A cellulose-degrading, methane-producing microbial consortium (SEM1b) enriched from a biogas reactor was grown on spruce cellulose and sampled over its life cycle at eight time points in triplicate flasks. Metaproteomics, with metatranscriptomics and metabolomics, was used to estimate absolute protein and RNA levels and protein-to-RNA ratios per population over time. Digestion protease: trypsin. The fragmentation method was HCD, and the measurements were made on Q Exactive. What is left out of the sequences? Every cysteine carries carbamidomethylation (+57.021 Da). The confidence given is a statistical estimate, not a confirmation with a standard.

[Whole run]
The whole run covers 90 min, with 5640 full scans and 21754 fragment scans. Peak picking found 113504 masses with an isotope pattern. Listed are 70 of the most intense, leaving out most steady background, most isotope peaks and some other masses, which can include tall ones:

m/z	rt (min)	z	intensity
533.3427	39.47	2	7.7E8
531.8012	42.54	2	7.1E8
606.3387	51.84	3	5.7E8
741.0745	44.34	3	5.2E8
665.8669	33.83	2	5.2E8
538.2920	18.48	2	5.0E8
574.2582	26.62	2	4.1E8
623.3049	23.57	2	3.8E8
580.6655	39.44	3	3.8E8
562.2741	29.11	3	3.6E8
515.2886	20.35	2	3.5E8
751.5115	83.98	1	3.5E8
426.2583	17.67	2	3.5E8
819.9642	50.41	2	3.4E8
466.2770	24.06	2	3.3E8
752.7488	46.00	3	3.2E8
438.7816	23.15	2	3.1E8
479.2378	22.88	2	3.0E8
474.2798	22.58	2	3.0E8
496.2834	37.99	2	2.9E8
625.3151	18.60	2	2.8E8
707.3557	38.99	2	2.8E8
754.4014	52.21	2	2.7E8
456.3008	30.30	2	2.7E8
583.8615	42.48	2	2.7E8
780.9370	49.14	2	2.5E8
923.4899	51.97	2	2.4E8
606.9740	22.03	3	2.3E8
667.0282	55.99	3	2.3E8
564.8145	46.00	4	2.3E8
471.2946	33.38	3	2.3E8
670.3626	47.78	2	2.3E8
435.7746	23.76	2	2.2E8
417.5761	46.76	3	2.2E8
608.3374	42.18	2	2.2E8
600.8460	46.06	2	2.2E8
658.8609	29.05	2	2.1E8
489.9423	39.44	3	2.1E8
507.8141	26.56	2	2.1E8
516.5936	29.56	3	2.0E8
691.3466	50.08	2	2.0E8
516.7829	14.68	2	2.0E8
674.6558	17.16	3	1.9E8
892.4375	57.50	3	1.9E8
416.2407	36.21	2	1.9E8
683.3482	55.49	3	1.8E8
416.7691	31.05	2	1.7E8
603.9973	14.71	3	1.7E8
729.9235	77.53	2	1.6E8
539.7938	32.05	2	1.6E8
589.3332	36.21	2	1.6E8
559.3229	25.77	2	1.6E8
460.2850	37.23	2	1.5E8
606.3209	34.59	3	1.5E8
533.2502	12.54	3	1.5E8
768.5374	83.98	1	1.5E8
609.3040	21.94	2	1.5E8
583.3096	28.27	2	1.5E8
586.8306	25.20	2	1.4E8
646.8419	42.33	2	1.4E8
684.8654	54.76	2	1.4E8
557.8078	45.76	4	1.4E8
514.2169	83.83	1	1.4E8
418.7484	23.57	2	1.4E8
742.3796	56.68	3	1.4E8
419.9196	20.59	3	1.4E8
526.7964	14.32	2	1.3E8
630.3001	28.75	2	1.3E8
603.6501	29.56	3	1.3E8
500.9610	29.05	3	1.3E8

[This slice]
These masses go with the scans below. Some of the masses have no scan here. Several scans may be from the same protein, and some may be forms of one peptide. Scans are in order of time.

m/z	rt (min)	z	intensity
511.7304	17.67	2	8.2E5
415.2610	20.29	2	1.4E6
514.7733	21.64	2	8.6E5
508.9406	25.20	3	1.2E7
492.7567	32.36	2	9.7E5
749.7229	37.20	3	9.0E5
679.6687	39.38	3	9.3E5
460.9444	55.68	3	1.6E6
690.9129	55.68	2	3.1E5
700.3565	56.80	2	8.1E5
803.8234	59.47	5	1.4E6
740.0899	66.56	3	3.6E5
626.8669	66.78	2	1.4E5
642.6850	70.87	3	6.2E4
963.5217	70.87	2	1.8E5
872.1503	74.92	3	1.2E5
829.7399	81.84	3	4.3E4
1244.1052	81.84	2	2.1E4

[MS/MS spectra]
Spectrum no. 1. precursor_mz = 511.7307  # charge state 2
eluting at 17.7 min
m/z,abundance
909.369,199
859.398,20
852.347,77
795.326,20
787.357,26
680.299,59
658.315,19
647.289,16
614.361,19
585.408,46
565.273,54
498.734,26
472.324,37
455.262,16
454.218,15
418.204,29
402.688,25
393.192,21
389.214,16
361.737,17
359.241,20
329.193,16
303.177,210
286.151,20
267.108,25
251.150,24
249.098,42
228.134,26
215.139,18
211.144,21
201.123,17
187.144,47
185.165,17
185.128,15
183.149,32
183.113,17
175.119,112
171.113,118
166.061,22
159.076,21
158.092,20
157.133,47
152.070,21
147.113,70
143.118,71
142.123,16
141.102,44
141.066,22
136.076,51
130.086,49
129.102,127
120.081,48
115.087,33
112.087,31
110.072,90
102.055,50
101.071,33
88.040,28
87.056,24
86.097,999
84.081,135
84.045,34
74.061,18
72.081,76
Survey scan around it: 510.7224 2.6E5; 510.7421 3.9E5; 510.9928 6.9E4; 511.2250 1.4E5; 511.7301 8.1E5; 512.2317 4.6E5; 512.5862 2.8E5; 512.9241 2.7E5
Likeliest peptide: LGGDDFDQR - firm
Explained peaks:
84.045 imm Q-NH3
86.097 imm L/I
88.040 imm D
101.071 imm Q
112.087 imm R-NH3
120.081 imm F
143.118 a2
158.092 y1-NH3
171.113 b2
175.119 y1
228.134 b3
286.151 y2-NH3
303.177 y2
418.204 y3
565.273 y4
680.299 y5
795.326 y6
852.347 y7
909.369 y8

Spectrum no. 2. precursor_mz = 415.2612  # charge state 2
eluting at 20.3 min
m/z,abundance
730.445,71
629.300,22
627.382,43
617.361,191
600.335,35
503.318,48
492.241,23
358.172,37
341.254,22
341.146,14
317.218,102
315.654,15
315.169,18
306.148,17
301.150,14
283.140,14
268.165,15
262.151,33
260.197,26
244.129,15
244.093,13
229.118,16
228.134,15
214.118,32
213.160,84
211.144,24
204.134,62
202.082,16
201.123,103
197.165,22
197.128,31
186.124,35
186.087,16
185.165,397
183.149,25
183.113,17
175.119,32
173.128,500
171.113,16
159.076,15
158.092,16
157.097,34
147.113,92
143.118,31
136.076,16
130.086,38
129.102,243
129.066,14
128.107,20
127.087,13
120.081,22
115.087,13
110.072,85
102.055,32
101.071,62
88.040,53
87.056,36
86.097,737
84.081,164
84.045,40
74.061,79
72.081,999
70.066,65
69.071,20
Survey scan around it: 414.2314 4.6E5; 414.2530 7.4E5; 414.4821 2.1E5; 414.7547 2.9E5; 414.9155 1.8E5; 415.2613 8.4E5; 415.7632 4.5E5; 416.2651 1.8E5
Likeliest peptide: VLNSVGLK - firm
Explained peaks:
72.081 imm V
84.081 imm K-NH3
86.097 imm L/I
87.056 imm N
129.102 y1-H2O
130.086 y1-NH3
143.118 GL-CO internal
147.113 y1
157.097 VG internal
171.113 GL internal
185.165 a2
202.082 NS internal
213.160 b2
228.134 LN internal
244.129 SVG internal
260.197 y2
283.140 NSV-H2O internal
301.150 NSV internal
315.169 LNS internal
317.218 y3
358.172 NSVG internal
503.318 y5
600.335 y6-NH3
617.361 y6
730.445 y7

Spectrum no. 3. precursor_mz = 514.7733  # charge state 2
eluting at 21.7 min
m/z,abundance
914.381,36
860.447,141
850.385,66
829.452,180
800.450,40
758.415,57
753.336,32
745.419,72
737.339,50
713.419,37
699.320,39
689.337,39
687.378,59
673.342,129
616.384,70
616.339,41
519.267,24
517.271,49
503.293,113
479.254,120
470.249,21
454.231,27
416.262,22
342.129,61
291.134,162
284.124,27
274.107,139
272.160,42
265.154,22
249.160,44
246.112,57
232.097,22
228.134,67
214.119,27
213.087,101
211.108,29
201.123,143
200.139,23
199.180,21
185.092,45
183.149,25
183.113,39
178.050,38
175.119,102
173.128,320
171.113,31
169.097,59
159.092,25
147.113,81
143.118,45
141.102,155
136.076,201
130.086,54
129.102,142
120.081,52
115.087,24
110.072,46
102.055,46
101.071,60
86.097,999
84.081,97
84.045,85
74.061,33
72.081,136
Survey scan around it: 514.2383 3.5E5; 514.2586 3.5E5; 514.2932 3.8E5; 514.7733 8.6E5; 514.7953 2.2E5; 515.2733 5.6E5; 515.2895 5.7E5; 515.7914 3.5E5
Likeliest peptide: APDELSLQR - firm
Explained peaks:
84.045 imm E-H2O
86.097 imm L/I
101.071 imm Q
102.055 imm E
141.102 a2
169.097 b2
175.119 y1
284.124 b3
342.129 PDE internal
416.262 y3
470.249 y8-H2O^2
479.254 y8^2
503.293 y4
616.384 y5
745.419 y6
860.447 y7
Apparently also in the isolation window: TVAAAVAEAAR/2 at m/z 515.29, with b2 201.123, b3 272.160, y5 517.271, y6 616.339, y7 687.378, y8 758.415, y9 829.452

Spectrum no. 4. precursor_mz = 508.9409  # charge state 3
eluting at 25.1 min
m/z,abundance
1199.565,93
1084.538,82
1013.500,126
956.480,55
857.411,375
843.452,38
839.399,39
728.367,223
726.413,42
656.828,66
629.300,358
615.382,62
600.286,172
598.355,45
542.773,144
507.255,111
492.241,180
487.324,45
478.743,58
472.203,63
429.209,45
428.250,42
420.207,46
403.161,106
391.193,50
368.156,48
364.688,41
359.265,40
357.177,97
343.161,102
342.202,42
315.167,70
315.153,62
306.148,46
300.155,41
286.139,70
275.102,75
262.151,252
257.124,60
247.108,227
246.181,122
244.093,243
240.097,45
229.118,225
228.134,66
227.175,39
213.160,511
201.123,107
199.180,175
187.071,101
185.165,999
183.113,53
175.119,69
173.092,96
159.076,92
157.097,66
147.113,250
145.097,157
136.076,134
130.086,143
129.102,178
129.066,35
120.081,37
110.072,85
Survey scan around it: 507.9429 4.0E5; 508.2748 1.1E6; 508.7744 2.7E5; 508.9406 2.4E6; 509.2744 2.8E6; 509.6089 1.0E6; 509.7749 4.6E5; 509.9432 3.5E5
Likeliest peptide: no confident match

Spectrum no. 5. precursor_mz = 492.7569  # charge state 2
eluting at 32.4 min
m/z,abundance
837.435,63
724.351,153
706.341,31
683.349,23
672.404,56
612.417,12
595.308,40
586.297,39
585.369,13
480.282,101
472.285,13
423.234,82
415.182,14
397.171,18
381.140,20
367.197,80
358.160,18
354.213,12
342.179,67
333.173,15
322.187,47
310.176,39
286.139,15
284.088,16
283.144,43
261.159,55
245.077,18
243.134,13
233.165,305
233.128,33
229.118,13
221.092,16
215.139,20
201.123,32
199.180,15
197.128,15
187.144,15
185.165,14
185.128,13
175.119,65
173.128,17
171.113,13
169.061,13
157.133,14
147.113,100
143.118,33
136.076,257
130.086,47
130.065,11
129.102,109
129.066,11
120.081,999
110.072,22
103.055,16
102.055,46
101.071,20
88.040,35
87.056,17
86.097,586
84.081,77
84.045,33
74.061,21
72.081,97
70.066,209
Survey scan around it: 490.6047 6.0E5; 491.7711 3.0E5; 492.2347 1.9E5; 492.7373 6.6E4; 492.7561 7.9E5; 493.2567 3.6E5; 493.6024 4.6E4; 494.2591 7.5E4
Likeliest peptide: FLEDIGYK - firm
Explained peaks:
84.045 imm E-H2O
84.081 imm K-NH3
86.097 imm L/I
88.040 imm D
102.055 imm E
120.081 imm F
129.102 y1-H2O
130.086 y1-NH3
136.076 imm Y
143.118 IG-CO internal
147.113 y1
171.113 IG internal
201.123 DI-CO internal
215.139 LE-CO internal
221.092 GY internal
229.118 DI internal
233.165 a2
243.134 LE internal
245.077 ED internal
261.159 b2
286.139 DIG internal
310.176 y2
358.160 LED internal
367.197 y3
415.182 EDIG internal
480.282 y4
595.308 y5
706.341 y6-H2O
724.351 y6
837.435 y7

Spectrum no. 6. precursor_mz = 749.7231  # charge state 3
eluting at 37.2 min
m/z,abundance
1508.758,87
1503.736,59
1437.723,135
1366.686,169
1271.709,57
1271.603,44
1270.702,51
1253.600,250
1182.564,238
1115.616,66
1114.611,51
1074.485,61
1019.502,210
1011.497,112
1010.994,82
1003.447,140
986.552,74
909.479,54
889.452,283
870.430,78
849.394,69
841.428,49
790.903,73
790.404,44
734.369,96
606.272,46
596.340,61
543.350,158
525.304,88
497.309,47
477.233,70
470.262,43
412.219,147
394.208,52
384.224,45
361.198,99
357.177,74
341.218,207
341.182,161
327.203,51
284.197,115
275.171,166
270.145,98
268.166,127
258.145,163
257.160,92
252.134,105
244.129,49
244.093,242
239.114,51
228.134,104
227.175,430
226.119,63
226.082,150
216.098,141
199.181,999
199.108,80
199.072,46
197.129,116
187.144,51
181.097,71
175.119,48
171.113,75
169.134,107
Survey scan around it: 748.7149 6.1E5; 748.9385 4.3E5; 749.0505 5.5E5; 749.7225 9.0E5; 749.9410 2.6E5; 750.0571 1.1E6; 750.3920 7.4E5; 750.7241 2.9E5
Likeliest peptide: IINEPTAAALAYGLDKESDQK - firm
Explained peaks:
171.113 GL internal
181.097 PT-H2O internal
199.108 PT internal
199.181 a2
216.098 NE-CO internal
226.082 NE-H2O internal
227.175 b2
228.134 IN internal
244.093 NE internal
244.129 DK internal
252.134 PTA-H2O internal
257.160 y2-H2O
258.145 y2-NH3
270.145 PTA internal
275.171 y2
327.203 AAAL internal
341.182 PTAA internal
341.218 b3
357.177 INE internal
412.219 PTAAA internal
470.262 b4
477.233 y4
525.304 PTAAAL internal
606.272 y5
734.369 y6
790.404 y15^2
790.903 y15^2 13C
849.394 y7
889.452 y17^2
1010.994 y19^2
1011.497 y19^2 13C
1019.502 y9
1182.564 y10
1253.600 y11
1366.686 y12
1437.723 y13
1508.758 y14

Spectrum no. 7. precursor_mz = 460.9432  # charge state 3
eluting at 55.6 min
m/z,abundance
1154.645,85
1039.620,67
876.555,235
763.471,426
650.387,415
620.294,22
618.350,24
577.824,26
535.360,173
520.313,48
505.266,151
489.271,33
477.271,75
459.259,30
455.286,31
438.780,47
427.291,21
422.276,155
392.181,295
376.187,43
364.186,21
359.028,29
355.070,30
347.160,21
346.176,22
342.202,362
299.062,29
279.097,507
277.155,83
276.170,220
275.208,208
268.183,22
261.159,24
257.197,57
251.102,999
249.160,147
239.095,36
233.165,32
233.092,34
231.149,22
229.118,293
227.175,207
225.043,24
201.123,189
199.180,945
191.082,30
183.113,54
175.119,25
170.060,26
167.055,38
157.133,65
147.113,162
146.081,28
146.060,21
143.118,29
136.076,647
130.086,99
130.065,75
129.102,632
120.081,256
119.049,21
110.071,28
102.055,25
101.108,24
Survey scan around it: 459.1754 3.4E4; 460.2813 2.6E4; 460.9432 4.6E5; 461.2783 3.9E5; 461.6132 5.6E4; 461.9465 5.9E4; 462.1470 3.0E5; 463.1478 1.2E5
Likeliest peptide: IIDYLIDLFKK - firm
Explained peaks:
101.108 imm K
120.081 imm F
129.102 y1-H2O
130.086 y1-NH3
136.076 imm Y
147.113 y1
199.180 a2
201.123 ID-CO internal
227.175 b2
229.118 ID internal
233.165 LF-CO internal
249.160 YL-CO internal
251.102 DY-CO internal
257.197 y2-H2O
261.159 LF internal
268.183 y4^2
275.208 y2
276.170 FK internal
277.155 YL internal
279.097 DY internal
342.202 b3
376.187 DLF internal
392.181 IDY internal
422.276 y3
438.780 y7^2
455.286 LIDL internal
477.271 a4
489.271 IDLF internal
505.266 b4
520.313 y8^2
535.360 y4
577.824 y9^2
618.350 b5
650.387 y5
763.471 y6
876.555 y7
1039.620 y8
1154.645 y9

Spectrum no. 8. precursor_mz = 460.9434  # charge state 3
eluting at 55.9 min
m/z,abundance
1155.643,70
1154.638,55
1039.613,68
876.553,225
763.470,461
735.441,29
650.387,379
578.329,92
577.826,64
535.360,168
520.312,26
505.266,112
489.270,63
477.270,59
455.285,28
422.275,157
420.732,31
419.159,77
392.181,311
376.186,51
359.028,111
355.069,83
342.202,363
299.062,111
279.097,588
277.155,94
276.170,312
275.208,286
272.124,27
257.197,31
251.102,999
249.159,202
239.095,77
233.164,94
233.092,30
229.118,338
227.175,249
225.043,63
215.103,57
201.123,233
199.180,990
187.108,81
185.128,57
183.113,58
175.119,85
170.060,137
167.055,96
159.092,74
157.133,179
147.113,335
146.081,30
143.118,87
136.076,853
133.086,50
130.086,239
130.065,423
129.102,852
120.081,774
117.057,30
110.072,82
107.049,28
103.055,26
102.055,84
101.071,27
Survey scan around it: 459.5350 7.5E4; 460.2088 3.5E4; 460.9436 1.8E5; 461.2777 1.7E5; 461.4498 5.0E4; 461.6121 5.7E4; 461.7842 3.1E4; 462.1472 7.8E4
Same precursor as scan 7 and at about the same time. Shared peaks include scan 7's y4, y5, y6, y7, y8, y8^2, y9 and y9^2.
Likeliest peptide: IIDYLIDLFKK - firm
Explained peaks:
120.081 imm F
129.102 y1-H2O
130.086 y1-NH3
136.076 imm Y
147.113 y1
199.180 a2
201.123 ID-CO internal
227.175 b2
229.118 ID internal
249.159 YL-CO internal
251.102 DY-CO internal
257.197 y2-H2O
275.208 y2
276.170 FK internal
277.155 YL internal
279.097 DY internal
342.202 b3
376.186 DLF internal
392.181 IDY internal
422.275 y3
455.285 LIDL internal
477.270 a4
489.270 IDLF internal
505.266 b4
520.312 y8^2
535.360 y4
577.826 y9^2
650.387 y5
763.470 y6
876.553 y7
1039.613 y8
1154.638 y9
1155.643 y9 13C

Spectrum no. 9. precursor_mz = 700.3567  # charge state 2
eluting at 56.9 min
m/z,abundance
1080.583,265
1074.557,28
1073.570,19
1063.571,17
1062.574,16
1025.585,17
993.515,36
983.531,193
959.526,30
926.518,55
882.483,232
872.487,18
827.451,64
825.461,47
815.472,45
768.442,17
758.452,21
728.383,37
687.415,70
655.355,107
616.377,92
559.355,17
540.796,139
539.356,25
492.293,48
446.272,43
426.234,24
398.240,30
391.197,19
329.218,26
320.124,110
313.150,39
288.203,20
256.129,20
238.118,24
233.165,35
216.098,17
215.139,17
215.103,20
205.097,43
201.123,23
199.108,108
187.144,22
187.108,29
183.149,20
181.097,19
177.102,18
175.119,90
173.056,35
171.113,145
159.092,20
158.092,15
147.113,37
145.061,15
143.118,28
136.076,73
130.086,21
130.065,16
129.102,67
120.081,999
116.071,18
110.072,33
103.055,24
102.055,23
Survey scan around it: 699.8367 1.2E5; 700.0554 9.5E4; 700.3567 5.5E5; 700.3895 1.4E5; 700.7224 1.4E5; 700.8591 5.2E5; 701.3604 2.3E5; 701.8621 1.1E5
Likeliest peptide: DGFPTGGIYGFLR - firm
Explained peaks:
120.081 imm F
136.076 imm Y
143.118 GI-CO internal
145.061 a2
158.092 y1-NH3
171.113 GI internal
173.056 b2
175.119 y1
177.102 GF-CO internal
181.097 PT-H2O internal
199.108 PT internal
205.097 GF internal
216.098 TGG internal
238.118 PTG-H2O internal
256.129 PTG internal
288.203 y2
313.150 PTGG internal
320.124 b3
391.197 GGIY internal
426.234 PTGGI internal
492.293 y4
540.796 y10^2
655.355 y5
768.442 y6
825.461 y7
882.483 y8
983.531 y9
1062.574 y10-H2O
1063.571 y10-H2O 13C
1080.583 y10

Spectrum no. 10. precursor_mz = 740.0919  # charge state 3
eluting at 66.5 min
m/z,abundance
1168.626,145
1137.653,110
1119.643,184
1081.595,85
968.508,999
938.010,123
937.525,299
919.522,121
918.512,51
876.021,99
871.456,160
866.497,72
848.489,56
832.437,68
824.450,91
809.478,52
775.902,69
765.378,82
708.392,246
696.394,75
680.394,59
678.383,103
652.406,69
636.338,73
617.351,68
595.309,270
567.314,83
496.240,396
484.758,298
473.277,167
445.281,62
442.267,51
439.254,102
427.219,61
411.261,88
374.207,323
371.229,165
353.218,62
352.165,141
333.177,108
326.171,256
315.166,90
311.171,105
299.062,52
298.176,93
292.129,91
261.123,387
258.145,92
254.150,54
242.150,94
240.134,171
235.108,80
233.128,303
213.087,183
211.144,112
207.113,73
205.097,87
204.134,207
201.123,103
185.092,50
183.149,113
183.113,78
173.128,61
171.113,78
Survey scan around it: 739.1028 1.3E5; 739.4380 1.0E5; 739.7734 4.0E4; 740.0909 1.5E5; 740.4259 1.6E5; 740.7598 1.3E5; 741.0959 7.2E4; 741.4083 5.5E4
Likeliest peptide: EKLPDILGALSLPYIVYEGK - good
Explained peaks:
171.113 LG internal
173.128 LS-CO internal
183.113 LS-H2O internal
183.149 LP-CO internal
185.092 PD-CO internal
201.123 LS internal
204.134 y2
211.144 LP internal
213.087 PD internal
233.128 PY-CO internal
240.134 b2-H2O
242.150 LGA internal
258.145 b2
261.123 PY internal
298.176 SLP internal
315.166 y3-H2O
326.171 LPD internal
333.177 y3
353.218 b3-H2O
371.229 b3
374.207 LPY internal
411.261 LSLP internal
439.254 LPDI internal
473.277 PYIV internal
484.758 y8^2
496.240 y4
567.314 PDILGA internal
595.309 y5
636.338 PYIVY internal
678.383 b6-H2O
696.394 b6
708.392 y6
765.378 PYIVYE internal
809.478 b7
848.489 b8-H2O
866.497 b8
871.456 y7
919.522 b9-H2O
968.508 y8
1081.595 y9
1119.643 b11-H2O
1137.653 b11
1168.626 y10

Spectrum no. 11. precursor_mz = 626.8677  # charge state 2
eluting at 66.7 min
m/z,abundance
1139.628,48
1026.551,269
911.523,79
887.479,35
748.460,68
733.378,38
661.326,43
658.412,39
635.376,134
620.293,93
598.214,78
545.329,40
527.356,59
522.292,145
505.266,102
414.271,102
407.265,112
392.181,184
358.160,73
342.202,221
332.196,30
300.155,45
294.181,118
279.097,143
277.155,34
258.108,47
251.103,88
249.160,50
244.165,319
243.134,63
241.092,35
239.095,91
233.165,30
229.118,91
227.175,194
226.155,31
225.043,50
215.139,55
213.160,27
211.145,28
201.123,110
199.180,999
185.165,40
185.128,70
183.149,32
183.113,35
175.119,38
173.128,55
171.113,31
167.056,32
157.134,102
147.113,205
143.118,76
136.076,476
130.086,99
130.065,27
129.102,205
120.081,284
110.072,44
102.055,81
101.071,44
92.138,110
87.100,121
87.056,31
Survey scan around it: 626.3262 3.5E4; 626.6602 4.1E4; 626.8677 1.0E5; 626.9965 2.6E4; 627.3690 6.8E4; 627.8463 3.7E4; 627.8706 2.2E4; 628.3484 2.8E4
Compared with scan 7, the neutral mass is about 128.09 Da lighter. Recurring here: scan 7's b2, b3, b4 and y1. Moved by the same mass: scan 7's y3 to 294.181 (y2 here), y4 to 407.265 (y3 here), y5 to 522.292 (y4 here), y6 to 635.376 (y5 here), y7 to 748.460 (y6 here).
Likeliest peptide: IIDYLIDLFK - firm
Explained peaks:
120.081 imm F
129.102 y1-H2O
130.086 y1-NH3
136.076 imm Y
147.113 y1
199.180 a2
201.123 ID-CO internal
227.175 b2
229.118 ID internal
251.103 DY-CO internal
277.155 y2-NH3
279.097 DY internal
294.181 y2
342.202 b3
392.181 IDY internal
407.265 y3
505.266 b4
522.292 y4
635.376 y5
748.460 y6
911.523 y7
1026.551 y8
1139.628 y9

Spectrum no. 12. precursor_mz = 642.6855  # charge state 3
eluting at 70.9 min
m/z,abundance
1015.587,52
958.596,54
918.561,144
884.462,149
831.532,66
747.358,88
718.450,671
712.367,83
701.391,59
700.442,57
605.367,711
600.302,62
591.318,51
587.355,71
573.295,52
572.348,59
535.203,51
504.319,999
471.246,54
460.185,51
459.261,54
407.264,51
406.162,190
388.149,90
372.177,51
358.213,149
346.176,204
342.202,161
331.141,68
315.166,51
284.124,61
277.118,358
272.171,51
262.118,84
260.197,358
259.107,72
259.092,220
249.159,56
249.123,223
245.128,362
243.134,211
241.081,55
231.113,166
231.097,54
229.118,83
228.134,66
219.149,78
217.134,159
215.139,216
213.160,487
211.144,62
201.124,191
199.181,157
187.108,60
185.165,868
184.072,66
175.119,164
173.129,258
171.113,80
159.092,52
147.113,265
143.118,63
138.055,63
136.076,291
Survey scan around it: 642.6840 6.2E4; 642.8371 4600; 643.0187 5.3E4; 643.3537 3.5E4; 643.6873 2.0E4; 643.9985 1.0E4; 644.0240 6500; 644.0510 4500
Likeliest peptide: VLEEFEFNSLITPFLK - good
Explained peaks:
147.113 y1
173.129 SL-CO internal
185.165 a2
201.124 SL internal
213.160 b2
215.139 IT internal
217.134 PF-CO internal
231.097 EE-CO internal
241.081 EE-H2O internal
243.134 LE internal
245.128 PF internal
249.123 EF-CO internal
259.092 EE internal
259.107 EF-H2O internal
260.197 y2
262.118 FN internal
277.118 EF internal
315.166 NSL internal
342.202 b3
346.176 TPF internal
358.213 PFL internal
372.177 LEE internal
388.149 EEF-H2O internal
406.162 EEF internal
407.264 y3
459.261 ITPF internal
471.246 b4
504.319 y4
535.203 EEFE internal
587.355 y5-H2O
600.302 b5-H2O
605.367 y5
700.442 y6-H2O
718.450 y6
747.358 b6
831.532 y7
918.561 y8
1015.587 y9-NH3

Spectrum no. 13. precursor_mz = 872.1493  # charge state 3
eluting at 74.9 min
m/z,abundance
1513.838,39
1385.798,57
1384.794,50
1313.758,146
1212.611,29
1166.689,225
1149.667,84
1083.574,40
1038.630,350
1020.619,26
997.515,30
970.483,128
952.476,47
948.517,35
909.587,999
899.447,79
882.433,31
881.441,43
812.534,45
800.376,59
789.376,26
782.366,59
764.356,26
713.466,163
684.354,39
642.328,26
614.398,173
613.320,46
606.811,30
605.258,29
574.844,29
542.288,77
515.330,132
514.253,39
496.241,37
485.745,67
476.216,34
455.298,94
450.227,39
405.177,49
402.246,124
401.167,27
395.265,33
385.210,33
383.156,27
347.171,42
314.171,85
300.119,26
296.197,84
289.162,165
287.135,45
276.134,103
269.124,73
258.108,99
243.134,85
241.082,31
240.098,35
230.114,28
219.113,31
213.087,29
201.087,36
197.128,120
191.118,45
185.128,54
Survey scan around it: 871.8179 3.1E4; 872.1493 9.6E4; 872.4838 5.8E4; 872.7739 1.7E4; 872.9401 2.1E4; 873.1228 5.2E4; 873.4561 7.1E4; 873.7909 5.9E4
Likeliest peptide: no reliable match

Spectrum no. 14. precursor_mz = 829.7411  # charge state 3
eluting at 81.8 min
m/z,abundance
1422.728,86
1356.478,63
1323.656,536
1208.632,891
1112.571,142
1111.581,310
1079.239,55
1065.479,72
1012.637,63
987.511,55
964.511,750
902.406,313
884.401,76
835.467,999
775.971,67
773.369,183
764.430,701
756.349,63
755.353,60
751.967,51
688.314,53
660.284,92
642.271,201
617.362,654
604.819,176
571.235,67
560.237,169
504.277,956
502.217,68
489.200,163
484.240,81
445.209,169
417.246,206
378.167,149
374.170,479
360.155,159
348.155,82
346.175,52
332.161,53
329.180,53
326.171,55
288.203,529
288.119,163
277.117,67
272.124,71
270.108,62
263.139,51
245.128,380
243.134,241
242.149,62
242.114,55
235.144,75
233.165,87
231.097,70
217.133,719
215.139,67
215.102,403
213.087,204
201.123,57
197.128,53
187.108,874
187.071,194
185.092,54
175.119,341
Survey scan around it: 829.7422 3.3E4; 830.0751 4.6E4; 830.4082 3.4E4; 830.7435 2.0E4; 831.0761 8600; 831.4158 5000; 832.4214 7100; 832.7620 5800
Likeliest peptide: DVGETSALEYVDPFEAFLSEIR - firm
Explained peaks:
175.119 y1
185.092 DP-CO internal
187.071 GE internal
187.108 a2
201.123 LS internal
213.087 DP internal
215.102 b2
215.139 LE-CO internal
217.133 PF-CO internal
231.097 ET internal
235.144 YV-CO internal
243.134 LE internal
245.128 PF internal
263.139 YV internal
270.108 GET-H2O internal
272.124 b3
277.117 FE internal
288.119 GET internal
288.203 y2
348.155 FEA internal
360.155 DPF internal
374.170 PFE internal
378.167 YVD internal
417.246 y3
445.209 PFEA internal
489.200 DPFE internal
502.217 b5
504.277 y4
571.235 b6-H2O
604.819 y10^2
617.362 y5
642.271 b7-H2O
660.284 b7
755.353 b8-H2O
764.430 y6
773.369 b8
835.467 y7
884.401 b9-H2O
902.406 b9
964.511 y8
1065.479 b10
1111.581 y9
1208.632 y10
1323.656 y11
1422.728 y12

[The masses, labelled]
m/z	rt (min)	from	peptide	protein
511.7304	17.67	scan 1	LGGDDFDQR	dnaK
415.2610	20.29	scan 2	VLNSVGLK	glmM
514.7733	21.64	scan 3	APDELSLQR	polA
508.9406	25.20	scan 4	unassigned	-
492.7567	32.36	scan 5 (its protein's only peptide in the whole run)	FLEDIGYK	Predicted ATP-dependent carboligase, ATP-grasp superfamily (A0A1H2V729) (rests on one peptide)
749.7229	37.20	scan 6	IINEPTAAALAYGLDKESDQK	dnaK
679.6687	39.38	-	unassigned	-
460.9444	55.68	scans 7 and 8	IIDYLIDLFKK	dnaK
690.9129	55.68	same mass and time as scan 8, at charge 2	IIDYLIDLFKK	dnaK
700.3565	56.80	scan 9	DGFPTGGIYGFLR	polA
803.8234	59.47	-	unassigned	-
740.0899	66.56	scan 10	EKLPDILGALSLPYIVYEGK	polA
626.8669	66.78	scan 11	IIDYLIDLFK	dnaK
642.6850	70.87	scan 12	VLEEFEFNSLITPFLK	polA
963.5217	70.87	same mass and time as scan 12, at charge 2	VLEEFEFNSLITPFLK	polA
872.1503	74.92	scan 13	unassigned	-
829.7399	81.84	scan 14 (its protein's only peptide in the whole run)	DVGETSALEYVDPFEAFLSEIR	gpmI (rests on one peptide)
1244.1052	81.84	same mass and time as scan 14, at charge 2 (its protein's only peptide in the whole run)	DVGETSALEYVDPFEAFLSEIR	gpmI (rests on one peptide)

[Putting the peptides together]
- Scans 1, 6, 7, 8 and 11: 4 peptides of Chaperone protein DnaK (dnaK, A3DF25, Acetivibrio thermocellus). These scans cover residues 144-164 and 198-217 of its 608 residues.
- Scans 3, 9, 10 and 12: 4 peptides of DNA polymerase I (polA, B5Y8H3, Coprothermobacter proteolyticus). These scans cover residues 27-39, 78-106 and 250-265 of its 370 residues.